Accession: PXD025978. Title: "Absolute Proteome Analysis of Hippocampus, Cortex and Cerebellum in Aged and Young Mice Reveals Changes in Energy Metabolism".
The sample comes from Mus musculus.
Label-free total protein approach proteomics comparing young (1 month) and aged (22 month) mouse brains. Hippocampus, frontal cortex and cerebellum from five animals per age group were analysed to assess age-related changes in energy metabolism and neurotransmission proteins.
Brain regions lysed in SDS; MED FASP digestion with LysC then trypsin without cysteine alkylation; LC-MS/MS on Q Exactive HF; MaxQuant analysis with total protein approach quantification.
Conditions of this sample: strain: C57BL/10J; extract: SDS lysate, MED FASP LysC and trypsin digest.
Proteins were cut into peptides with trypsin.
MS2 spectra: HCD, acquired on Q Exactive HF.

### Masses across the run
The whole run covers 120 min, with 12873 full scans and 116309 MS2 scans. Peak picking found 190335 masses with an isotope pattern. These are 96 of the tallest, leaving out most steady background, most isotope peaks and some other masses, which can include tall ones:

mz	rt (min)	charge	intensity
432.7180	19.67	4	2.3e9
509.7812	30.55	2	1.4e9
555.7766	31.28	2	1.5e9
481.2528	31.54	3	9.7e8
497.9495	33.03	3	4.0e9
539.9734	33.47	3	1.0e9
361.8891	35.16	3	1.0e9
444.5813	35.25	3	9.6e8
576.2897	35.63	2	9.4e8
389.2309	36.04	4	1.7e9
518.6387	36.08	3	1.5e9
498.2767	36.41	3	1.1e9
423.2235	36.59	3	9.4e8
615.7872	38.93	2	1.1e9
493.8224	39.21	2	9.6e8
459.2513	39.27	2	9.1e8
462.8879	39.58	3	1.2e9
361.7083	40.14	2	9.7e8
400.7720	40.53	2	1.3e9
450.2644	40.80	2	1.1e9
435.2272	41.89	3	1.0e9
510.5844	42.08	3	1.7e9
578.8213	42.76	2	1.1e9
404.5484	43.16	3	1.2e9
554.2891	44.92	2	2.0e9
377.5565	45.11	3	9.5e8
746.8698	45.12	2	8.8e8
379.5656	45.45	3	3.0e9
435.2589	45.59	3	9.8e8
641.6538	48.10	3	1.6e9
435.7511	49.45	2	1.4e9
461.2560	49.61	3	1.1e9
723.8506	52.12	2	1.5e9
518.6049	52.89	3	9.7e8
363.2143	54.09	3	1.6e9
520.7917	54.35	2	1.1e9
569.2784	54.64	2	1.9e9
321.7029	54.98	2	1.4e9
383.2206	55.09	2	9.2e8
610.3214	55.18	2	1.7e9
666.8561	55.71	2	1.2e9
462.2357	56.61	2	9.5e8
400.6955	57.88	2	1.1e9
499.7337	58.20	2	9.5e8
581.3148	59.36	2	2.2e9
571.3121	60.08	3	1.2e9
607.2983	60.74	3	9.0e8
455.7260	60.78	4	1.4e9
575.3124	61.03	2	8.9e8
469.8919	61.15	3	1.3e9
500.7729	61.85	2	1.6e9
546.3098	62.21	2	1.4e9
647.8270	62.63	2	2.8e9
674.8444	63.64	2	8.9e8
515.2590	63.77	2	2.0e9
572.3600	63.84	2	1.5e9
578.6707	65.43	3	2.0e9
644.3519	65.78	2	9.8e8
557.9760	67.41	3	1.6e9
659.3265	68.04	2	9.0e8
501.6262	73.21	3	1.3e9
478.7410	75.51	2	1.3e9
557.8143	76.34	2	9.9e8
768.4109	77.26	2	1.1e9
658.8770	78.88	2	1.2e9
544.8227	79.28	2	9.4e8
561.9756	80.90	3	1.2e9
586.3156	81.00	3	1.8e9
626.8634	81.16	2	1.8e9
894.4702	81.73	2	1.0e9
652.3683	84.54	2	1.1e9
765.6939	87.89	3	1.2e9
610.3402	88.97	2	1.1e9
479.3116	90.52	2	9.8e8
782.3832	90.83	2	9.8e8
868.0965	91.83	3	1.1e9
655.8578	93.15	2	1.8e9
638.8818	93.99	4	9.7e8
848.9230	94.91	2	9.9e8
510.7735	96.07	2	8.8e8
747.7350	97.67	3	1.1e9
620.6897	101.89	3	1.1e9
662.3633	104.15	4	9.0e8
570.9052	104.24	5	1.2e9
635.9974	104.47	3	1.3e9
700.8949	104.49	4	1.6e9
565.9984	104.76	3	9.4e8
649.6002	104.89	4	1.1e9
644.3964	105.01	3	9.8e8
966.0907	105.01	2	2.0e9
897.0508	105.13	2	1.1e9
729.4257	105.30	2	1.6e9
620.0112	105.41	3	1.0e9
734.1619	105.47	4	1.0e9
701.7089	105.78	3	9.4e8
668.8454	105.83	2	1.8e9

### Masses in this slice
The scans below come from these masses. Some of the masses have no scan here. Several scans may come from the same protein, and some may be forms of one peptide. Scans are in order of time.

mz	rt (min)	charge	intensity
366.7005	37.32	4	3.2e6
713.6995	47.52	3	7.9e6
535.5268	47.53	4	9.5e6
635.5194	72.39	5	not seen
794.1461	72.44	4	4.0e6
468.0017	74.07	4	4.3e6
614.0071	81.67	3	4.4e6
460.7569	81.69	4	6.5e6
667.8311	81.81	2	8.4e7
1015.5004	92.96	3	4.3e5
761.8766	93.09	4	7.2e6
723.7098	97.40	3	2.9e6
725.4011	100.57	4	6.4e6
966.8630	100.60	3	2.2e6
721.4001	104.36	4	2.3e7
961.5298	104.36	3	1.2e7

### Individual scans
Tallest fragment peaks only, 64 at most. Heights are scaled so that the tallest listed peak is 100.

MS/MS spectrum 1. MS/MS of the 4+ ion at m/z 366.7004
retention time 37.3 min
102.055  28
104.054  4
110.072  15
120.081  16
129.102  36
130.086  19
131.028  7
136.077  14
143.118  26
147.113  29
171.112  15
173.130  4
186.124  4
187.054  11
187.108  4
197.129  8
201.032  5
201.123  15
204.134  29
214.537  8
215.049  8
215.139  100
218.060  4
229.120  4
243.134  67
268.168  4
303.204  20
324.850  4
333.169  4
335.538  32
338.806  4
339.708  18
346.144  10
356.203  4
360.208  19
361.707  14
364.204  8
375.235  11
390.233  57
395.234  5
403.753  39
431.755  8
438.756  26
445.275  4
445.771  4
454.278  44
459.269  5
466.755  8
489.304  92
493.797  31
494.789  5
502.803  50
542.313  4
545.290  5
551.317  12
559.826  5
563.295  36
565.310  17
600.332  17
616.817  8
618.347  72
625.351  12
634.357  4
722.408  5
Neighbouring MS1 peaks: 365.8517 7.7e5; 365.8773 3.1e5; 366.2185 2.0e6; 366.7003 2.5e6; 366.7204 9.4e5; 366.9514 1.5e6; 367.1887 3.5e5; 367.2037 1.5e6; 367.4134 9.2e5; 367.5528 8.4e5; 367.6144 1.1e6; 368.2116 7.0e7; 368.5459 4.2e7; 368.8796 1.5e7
Annotation:
147.11 → y1 +K
403.75 → y6++
454.28 → y7++ +T
502.80 → y8++ +P
335.54 → y8+++
559.83 → y9++ +N
243.13 → b2 +LE
346.14 → b3 +C
129.10 → y1-H2O
130.09 → y1-NH3
395.23 → y6-NH3++
445.28 → y7-H2O++
493.80 → y8-H2O++
551.32 → y9-NH3++
215.14 → a2
102.06 → imm. E
136.08 → imm. Y
Rank 1: LECNPTARIYRK, firm
From: Rap1 GTPase-activating protein 1 (Rap1gap, A2ALS5)

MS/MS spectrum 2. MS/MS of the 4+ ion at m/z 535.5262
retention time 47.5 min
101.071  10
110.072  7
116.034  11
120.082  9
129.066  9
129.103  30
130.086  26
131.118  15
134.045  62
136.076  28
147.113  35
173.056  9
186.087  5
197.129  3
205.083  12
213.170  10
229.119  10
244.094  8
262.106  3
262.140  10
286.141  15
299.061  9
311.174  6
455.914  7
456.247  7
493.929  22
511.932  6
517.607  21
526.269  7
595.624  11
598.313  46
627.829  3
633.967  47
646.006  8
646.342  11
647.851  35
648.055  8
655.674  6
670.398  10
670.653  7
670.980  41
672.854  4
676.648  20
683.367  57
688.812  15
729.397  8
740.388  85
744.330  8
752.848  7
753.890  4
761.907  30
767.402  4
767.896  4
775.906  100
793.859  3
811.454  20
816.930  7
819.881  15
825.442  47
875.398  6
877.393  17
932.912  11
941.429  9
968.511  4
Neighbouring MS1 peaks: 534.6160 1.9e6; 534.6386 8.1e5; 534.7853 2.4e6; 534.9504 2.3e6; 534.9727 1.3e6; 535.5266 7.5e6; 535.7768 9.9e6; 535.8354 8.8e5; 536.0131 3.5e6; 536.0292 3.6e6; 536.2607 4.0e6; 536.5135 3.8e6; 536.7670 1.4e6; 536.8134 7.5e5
Annotation:
134.05 → y1 +D
205.08 → y2 +A
262.11 → y3 +G
598.31 → b11++
647.85 → b12++ +V
683.37 → b13++ +A
455.91 → b13+++
740.39 → b14++ +N
493.93 → b14+++
775.91 → b15++ +A
517.61 → b15+++
825.44 → b16++ +V
116.03 → y1-H2O
244.09 → y3-H2O
816.93 → b16-NH3++
101.07 → internal-GA-CO
129.07 → internal-GA
173.06 → internal-DG
186.09 → internal-AN
229.12 → internal-LD
286.14 → internal-DVA
456.25 → b13+++ isotope
Rank 1: KPRPTRAEGSDVANAVLDGAD, good
From: Pyruvate kinase PKM (Pkm, P52480)

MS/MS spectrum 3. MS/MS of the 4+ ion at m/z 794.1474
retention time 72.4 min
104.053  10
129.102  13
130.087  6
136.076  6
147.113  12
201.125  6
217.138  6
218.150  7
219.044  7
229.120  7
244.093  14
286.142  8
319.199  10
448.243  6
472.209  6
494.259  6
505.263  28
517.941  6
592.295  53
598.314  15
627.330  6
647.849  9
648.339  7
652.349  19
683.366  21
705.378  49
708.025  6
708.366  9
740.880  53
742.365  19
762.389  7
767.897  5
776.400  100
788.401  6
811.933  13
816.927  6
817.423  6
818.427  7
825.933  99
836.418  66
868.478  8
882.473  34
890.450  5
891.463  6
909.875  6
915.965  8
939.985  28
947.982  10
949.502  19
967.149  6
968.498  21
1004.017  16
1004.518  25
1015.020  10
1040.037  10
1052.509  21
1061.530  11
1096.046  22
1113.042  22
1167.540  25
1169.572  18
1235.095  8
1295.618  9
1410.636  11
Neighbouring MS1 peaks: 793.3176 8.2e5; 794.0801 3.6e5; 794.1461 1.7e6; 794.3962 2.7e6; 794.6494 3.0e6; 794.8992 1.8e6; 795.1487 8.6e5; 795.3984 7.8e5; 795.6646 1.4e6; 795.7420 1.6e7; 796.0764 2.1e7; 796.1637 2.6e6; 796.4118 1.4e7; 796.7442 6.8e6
Compared with scan 2, this peptide measures about 1034.48 Da heavier. Recurring here: that scan's b11++, b12++ and b13++.
Annotation:
147.11 → y1 +K
218.15 → y2 +A
319.20 → y3 +T
448.24 → y4 +E
505.26 → y5 +G
592.30 → y6 +S
705.38 → y7 +L
836.42 → y8 +M
949.50 → y9 +I
1052.51 → y10 +C
1167.54 → y11 +D
1410.64 → y14 +DGA
598.31 → b11++
647.85 → b12++ +V
683.37 → b13++ +A
740.88 → b14++ +N(+0.98)
494.26 → b14+++
776.40 → b15++ +A
517.94 → b15+++
825.93 → b16++ +V
882.47 → b17++ +L
939.99 → b18++ +D
968.50 → b19++ +G
1004.02 → b20++ +A
1061.53 → b21++ +D
708.03 → b21+++
1113.04 → b22++ +C
742.37 → b22+++
1169.57 → b23++ +I
1235.10 → b24++ +M
890.45 → b26+++ +LS
129.10 → y1-H2O
130.09 → y1-NH3
201.13 → y2-NH3
816.93 → b16-H2O++
817.42 → b16-NH3++
219.04 → internal-DC
229.12 → internal-LD
244.09 → internal-DGA
286.14 → internal-DVA
104.05 → imm. M
708.37 → b21+++ isotope
1004.52 → b20++ isotope
Rank 1: KPRPTRAEGSDVAN(+0.98)AVLDGADCIMLSGETAK, firm
From: Pyruvate kinase PKM (Pkm, P52480)

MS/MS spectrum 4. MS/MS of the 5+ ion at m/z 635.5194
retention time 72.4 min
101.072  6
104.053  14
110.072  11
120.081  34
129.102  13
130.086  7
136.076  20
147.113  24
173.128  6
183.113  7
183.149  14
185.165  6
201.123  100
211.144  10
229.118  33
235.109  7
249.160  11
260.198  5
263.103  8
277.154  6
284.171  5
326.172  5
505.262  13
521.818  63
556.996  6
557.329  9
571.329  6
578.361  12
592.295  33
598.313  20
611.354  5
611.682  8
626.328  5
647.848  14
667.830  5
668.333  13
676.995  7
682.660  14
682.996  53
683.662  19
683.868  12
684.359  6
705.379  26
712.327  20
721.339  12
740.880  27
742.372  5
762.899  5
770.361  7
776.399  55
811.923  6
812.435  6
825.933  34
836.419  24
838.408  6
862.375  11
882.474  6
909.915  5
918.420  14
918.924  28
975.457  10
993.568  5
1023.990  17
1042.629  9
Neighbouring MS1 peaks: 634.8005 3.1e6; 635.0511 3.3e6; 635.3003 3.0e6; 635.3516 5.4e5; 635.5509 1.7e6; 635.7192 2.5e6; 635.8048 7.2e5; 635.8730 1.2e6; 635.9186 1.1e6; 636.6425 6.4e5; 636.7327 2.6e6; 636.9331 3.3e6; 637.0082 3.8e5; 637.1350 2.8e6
Same neutral mass as scan 3, at another charge and at about the same time. Shared peaks include scan 3's b15++, b16++, b17++, y1, y5, y6, y7 and y8.
Annotation:
147.11 → y1 +K
505.26 → y5
592.30 → y6 +S
705.38 → y7 +L
836.42 → y8 +M
993.57 → b9
598.31 → b11++ +SD
647.85 → b12++ +V
740.88 → b14++ +AN(+0.98)
776.40 → b15++ +A
825.93 → b16++ +V
882.47 → b17++ +L
129.10 → y1-H2O
130.09 → y1-NH3
201.12 → y2-NH3
838.41 → y17-H2O++
229.12 → internal-LD
104.05 → imm. M
Rank 1: KPRPTRAEGSDVAN(+0.98)AVLDGADCIMLSGETAK, fair
From: Pyruvate kinase PKM (Pkm, P52480), if the peptide is right

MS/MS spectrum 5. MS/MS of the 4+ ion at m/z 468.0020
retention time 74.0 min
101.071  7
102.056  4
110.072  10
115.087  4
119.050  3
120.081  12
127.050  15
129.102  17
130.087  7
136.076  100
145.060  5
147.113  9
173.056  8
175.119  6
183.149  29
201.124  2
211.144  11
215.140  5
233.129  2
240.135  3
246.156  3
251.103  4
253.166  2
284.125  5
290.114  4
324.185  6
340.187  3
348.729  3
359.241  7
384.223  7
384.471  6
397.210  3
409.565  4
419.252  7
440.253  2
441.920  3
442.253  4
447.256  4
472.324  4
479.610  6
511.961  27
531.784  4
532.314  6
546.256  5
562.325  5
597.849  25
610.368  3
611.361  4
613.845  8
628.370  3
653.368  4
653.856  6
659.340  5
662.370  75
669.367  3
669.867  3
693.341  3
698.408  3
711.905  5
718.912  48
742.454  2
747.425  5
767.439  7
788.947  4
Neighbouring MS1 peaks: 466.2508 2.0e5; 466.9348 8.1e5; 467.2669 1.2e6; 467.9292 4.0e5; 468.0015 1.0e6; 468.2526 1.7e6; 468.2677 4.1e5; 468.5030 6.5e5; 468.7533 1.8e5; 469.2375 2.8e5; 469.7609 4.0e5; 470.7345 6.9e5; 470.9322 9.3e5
Annotation:
175.12 → y1 +R
246.16 → y2 +A
359.24 → y3 +I
472.32 → y4 +L
562.33 → y9++
597.85 → y10++ +A
662.37 → y11++ +E
441.92 → y11+++
718.91 → y12++ +L
479.61 → y12+++
767.44 → y13++ +P
511.96 → y13+++
384.22 → y13++++
173.06 → b2 +GD
546.26 → b5 +YPL
653.37 → y11-H2O++
653.86 → y11-NH3++
145.06 → a2
183.15 → internal-PL-CO
211.14 → internal-PL
340.19 → internal-PLE
101.07 → imm. Q
102.06 → imm. E
110.07 → imm. H
136.08 → imm. Y
384.47 → y13++++ isotope
442.25 → y11+++ isotope
Rank 1: GDYPLEAVRMQHLIAR, firm
From: Pyruvate kinase PKM (Pkm, P52480)

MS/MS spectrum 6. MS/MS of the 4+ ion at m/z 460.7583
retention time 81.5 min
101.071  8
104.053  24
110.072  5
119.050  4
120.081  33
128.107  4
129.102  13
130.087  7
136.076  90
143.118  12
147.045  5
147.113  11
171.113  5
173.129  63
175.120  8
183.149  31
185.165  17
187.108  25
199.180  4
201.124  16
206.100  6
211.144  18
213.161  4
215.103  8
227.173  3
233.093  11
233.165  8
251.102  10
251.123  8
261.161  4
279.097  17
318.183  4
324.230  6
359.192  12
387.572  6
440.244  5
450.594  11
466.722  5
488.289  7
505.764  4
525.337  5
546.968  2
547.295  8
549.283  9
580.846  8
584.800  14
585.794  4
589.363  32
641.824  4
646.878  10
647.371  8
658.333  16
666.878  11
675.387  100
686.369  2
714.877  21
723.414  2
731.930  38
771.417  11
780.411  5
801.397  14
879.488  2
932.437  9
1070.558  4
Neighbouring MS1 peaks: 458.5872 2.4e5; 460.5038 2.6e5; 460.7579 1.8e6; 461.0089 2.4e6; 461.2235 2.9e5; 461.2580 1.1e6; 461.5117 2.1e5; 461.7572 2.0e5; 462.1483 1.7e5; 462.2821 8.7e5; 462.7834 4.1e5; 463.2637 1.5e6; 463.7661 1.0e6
Annotation:
175.12 → y1 +R
525.34 → y8++
589.36 → y9++ +Q
646.88 → y10++ +D
675.39 → y11++ +G
450.59 → y11+++
731.93 → y12++ +I
488.29 → y12+++
279.10 → b2 +YD
580.85 → y9-NH3++
666.88 → y11-NH3++
723.41 → y12-NH3++
251.10 → a2
101.07 → imm. Q
110.07 → imm. H
136.08 → imm. Y
Rank 1: YDVIGDQEHLRLLLR, firm
From: Rap1 GTPase-activating protein 1 (Rap1gap, A2ALS5)

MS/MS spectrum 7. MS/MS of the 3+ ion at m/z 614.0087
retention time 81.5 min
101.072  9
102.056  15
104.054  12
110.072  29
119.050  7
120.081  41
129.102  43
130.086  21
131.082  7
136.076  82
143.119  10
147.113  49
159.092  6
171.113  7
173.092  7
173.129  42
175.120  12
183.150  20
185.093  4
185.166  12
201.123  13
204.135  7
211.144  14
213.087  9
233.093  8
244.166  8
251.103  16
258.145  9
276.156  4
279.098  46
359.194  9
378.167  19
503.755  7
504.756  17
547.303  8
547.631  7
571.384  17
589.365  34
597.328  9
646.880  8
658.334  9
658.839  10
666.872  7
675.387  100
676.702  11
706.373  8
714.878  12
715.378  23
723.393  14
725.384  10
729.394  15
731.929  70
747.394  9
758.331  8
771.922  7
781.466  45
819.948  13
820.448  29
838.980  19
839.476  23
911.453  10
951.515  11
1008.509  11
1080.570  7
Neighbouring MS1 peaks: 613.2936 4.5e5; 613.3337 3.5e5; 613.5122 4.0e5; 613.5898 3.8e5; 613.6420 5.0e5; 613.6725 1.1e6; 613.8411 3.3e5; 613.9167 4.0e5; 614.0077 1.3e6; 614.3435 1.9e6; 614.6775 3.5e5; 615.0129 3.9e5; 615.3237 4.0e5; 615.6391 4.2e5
Same neutral mass as scan 6, in a different charge state and at about the same time. Shared peaks include that scan's b2, y1, y9++, y10++, y11++ and y12++.
Annotation:
175.12 → y1 +R
589.37 → y9++
646.88 → y10++ +D
675.39 → y11++ +G
731.93 → y12++ +I
781.47 → y13++ +V
838.98 → y14++ +D
279.10 → b2 +YD
378.17 → b3 +V
666.87 → y11-NH3++
251.10 → a2
143.12 → internal-IG-CO
171.11 → internal-IG
101.07 → imm. Q
102.06 → imm. E
110.07 → imm. H
136.08 → imm. Y
839.48 → y14++ isotope
Rank 1: YDVIGDQEHLRLLLR, firm
From: Rap1 GTPase-activating protein 1 (Rap1gap, A2ALS5)

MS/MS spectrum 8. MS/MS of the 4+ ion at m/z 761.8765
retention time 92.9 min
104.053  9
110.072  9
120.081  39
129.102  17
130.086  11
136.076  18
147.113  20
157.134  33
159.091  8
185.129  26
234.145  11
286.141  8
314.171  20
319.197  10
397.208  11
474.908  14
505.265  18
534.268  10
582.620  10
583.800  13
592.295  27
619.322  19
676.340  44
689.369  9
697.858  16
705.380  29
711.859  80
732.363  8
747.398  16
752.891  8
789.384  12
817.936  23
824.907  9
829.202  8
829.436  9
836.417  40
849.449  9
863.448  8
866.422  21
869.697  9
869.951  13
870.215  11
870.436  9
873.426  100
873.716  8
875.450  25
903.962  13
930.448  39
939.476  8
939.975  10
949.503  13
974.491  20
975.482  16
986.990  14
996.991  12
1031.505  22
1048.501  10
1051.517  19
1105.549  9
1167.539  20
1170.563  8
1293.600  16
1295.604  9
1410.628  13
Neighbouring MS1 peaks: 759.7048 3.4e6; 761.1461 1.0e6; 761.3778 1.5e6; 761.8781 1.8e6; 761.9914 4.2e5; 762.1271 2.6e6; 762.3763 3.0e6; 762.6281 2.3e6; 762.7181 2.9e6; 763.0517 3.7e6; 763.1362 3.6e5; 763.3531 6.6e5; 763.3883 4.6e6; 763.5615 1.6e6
Compared with scan 3, this peptide measures about 129.08 Da lighter. Shared peaks include scan 3's y3, y5, y6, y7, y8, y9, y11 and y14. Shifted by that mass, divided by the ion's charge: that scan's b14++ to 676.34 (b13++ here), b15++ to 711.86 (b14++ here), b15+++ to 474.91 (b14+++ here), b17++ to 817.94 (b16++ here), b18++ to 875.45 (b17++ here).
Annotation:
147.11 → y1 +K
319.20 → y3 +TA
505.27 → y5 +GE
592.30 → y6 +S
705.38 → y7 +L
836.42 → y8 +M
949.50 → y9 +I
1167.54 → y11 +DC
1295.60 → y13 +GA
1410.63 → y14 +D
534.27 → b10++
583.80 → b11++ +V
619.32 → b12++ +A
676.34 → b13++ +N
711.86 → b14++ +A
474.91 → b14+++
817.94 → b16++ +VL
875.45 → b17++ +D
903.96 → b18++ +G
939.48 → b19++ +A
996.99 → b20++ +D
1048.50 → b21++ +C
1170.56 → b23++ +IM
866.42 → b26+++ +LSG
129.10 → y1-H2O
130.09 → y1-NH3
286.14 → internal-DVA
104.05 → imm. M
939.98 → b19++ isotope
Rank 1: PRPTRAEGSDVANAVLDGADCIMLSGETAK, firm
From: Pyruvate kinase PKM (Pkm, P52480)

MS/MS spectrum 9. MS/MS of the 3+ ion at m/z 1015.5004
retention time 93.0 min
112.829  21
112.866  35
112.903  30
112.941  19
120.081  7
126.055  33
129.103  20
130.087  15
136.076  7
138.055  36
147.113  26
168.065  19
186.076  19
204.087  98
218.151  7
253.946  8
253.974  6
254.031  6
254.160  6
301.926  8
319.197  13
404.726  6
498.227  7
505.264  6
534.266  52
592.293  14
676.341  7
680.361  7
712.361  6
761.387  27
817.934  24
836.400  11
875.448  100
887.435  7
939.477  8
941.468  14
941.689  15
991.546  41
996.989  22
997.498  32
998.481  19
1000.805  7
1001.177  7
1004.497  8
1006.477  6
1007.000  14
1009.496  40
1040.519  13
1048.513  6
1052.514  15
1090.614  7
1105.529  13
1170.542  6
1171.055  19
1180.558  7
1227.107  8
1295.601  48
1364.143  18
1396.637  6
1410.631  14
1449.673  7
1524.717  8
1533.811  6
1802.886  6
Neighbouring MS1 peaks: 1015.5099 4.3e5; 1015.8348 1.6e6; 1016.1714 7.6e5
The same neutral mass as scan 8, in a different charge state and at about the same time. Recurring here: that scan's b21++, b23++, y1, y3, y5, y6, y13 and y14.
Annotation:
147.11 → y1 +K
218.15 → y2 +A
319.20 → y3 +T
505.26 → y5 +GE
592.29 → y6 +S
1052.51 → y10
1295.60 → y13 +GAD
1410.63 → y14 +D
254.16 → b2 +PR
404.73 → b7++
534.27 → b10++ +GSD
676.34 → b13++ +VAN
761.39 → b15++ +AV
817.93 → b16++ +L
875.45 → b17++ +D
939.48 → b19++ +GA
996.99 → b20++ +D
1048.51 → b21++ +C
1170.54 → b23++ +IM
1227.11 → b24++ +L
1449.67 → b29++
129.10 → y1-H2O
130.09 → y1-NH3
1009.50 → p-H2O+++
997.50 → b20++ isotope
Rank 1: PRPTRAEGSDVANAVLDGADCIMLSGETAK, firm
From: Pyruvate kinase PKM (Pkm, P52480)

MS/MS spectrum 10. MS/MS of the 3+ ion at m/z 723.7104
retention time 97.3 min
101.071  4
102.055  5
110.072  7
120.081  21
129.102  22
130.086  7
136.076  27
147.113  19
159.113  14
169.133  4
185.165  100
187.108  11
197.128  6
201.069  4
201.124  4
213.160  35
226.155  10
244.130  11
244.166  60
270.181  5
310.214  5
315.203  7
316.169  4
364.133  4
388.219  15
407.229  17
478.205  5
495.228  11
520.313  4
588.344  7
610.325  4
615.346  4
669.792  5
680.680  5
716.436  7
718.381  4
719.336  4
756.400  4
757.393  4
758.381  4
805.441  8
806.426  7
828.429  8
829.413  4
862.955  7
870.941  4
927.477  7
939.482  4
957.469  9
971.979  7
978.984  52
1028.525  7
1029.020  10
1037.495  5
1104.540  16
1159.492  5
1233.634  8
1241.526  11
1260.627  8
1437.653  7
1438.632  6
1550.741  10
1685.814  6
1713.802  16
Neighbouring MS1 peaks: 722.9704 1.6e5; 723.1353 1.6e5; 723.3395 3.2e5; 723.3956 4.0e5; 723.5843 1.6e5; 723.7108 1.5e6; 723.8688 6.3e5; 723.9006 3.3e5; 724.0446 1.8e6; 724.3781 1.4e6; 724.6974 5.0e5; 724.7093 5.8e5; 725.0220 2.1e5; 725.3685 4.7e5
Annotation:
147.11 → y1 +K
244.17 → y2 +P
407.23 → y3 +Y
520.31 → y4 +L
716.44 → y6 +PV
805.44 → y13++
862.96 → y14++ +D
927.48 → y15++ +E
978.98 → y16++ +C
213.16 → b2 +LV
316.17 → b3 +C
1550.74 → b13
129.10 → y1-H2O
130.09 → y1-NH3
226.16 → y2-H2O
185.17 → a2
169.13 → internal-PV-CO
197.13 → internal-PV
310.21 → internal-PVL
102.06 → imm. E
120.08 → imm. F
136.08 → imm. Y
Rank 1: LVCEDVNVDRFYPVLYPK, firm
From: Rap1 GTPase-activating protein 1 (Rap1gap, A2ALS5)

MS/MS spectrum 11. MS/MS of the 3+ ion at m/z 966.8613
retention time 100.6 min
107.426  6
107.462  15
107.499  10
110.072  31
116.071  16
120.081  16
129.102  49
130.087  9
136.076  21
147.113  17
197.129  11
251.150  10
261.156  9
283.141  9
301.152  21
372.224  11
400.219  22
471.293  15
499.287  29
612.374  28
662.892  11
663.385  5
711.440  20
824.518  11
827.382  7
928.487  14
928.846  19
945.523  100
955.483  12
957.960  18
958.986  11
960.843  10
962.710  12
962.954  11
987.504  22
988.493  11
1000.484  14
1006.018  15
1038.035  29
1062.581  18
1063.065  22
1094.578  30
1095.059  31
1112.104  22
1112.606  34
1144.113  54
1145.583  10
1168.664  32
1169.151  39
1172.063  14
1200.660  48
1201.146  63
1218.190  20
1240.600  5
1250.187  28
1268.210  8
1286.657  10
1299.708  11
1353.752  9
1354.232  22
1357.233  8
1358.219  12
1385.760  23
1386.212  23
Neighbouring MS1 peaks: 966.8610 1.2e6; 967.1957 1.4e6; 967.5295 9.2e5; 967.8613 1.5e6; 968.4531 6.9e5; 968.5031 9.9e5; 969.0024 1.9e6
Annotation:
116.07 → y1 +P
958.99 → y17++
987.50 → y18++ +G
1038.04 → y19++ +T
1094.58 → y20++ +L
1144.11 → y21++ +V
1200.66 → y22++ +I
1250.19 → y23++ +V
1299.71 → y24++ +V
1357.23 → y25++ +D
1385.76 → y26++ +G
301.15 → b3 +KGD
400.22 → b4 +V
499.29 → b5 +V
612.37 → b6 +I
711.44 → b7 +V
824.52 → b8 +L
1168.66 → b11 +TGW
662.89 → b12++ +R
197.13 → y2-H2O
1062.58 → y20-CH4SO++
1112.10 → y21-CH4SO++
1218.19 → y23-CH4SO++
283.14 → b3-H2O
372.22 → a4
471.29 → a5
945.52 → p-CH4SO+++
960.84 → p-H2O+++
120.08 → imm. F
1112.61 → y21-CH4SO++ isotope
Rank 1: KGDVVIVLTGWRPGSGFTNTM(+15.99)RVVPVP, firm
From: Pyruvate kinase PKM (Pkm, P52480)

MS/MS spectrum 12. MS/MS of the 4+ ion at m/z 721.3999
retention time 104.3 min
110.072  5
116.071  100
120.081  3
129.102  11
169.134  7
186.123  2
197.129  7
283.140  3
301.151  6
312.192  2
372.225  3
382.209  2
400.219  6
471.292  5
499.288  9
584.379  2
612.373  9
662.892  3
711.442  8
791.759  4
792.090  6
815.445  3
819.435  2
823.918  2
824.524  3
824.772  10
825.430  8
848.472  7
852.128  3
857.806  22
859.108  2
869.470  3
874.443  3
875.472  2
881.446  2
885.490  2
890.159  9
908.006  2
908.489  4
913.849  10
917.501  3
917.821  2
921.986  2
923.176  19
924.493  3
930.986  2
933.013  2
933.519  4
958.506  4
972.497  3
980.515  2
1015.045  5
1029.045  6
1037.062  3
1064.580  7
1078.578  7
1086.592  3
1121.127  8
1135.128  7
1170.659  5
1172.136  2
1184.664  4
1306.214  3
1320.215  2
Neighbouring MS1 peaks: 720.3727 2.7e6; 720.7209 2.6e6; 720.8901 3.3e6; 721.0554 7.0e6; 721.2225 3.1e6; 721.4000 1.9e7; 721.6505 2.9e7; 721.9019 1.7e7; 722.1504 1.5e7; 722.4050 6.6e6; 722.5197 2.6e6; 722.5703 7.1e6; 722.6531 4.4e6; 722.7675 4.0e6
Against scan 11, the neutral mass is about 15.99 Da lighter. The peaks in common include that scan's b3, b4, b5, b6, b7, b8, b12++ and y1.
Annotation:
116.07 → y1 +P
312.19 → y3 +PV
186.12 → b2 +KG
301.15 → b3 +D
400.22 → b4 +V
499.29 → b5 +V
612.37 → b6 +I
711.44 → b7 +V
824.52 → b8 +L
662.89 → b12++
885.49 → b17++
791.76 → b22+++
824.77 → b23+++ +V
857.81 → b24+++ +V
890.16 → b25+++ +P
923.18 → b26+++ +V
197.13 → y2-H2O
283.14 → b3-H2O
382.21 → b4-H2O
372.23 → a4
471.29 → a5
584.38 → a6
120.08 → imm. F
792.09 → b22+++ isotope
Rank 1: KGDVVIVLTGWRPGSGFTNTMRVVPVP, firm
From: Pyruvate kinase PKM (Pkm, P52480)

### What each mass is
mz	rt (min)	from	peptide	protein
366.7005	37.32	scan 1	LECNPTARIYRK	Rap1gap
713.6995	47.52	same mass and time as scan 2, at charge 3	KPRPTRAEGSDVANAVLDGAD	Pkm
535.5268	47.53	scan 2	KPRPTRAEGSDVANAVLDGAD	Pkm
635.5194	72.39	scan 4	KPRPTRAEGSDVAN(+0.98)AVLDGADCIMLSGETAK (uncertain)	Pkm, if the peptide is right
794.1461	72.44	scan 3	KPRPTRAEGSDVAN(+0.98)AVLDGADCIMLSGETAK	Pkm
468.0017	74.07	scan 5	GDYPLEAVRMQHLIAR	Pkm
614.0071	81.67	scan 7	YDVIGDQEHLRLLLR	Rap1gap
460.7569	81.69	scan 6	YDVIGDQEHLRLLLR	Rap1gap
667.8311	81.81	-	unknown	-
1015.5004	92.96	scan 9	PRPTRAEGSDVANAVLDGADCIMLSGETAK	Pkm
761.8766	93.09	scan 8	PRPTRAEGSDVANAVLDGADCIMLSGETAK	Pkm
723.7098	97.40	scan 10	LVCEDVNVDRFYPVLYPK	Rap1gap
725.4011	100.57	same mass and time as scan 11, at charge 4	KGDVVIVLTGWRPGSGFTNTM(+15.99)RVVPVP	Pkm
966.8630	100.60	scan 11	KGDVVIVLTGWRPGSGFTNTM(+15.99)RVVPVP	Pkm
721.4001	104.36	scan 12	KGDVVIVLTGWRPGSGFTNTMRVVPVP	Pkm
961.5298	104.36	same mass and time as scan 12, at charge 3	KGDVVIVLTGWRPGSGFTNTMRVVPVP	Pkm

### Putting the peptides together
- Scans 1, 6, 7 and 10: 3 peptides of Rap1 GTPase-activating protein 1 (Rap1gap, A2ALS5). These scans cover residues 81-92, 118-132 and 159-176 of its 663 residues.
- Scans 2, 3, 5, 8, 9, 11 and 12: 5 peptides of Pyruvate kinase PKM (Pkm, P52480). These scans cover residues 337-383 and 505-531 of its 531 residues. Scan 4 may belong here too.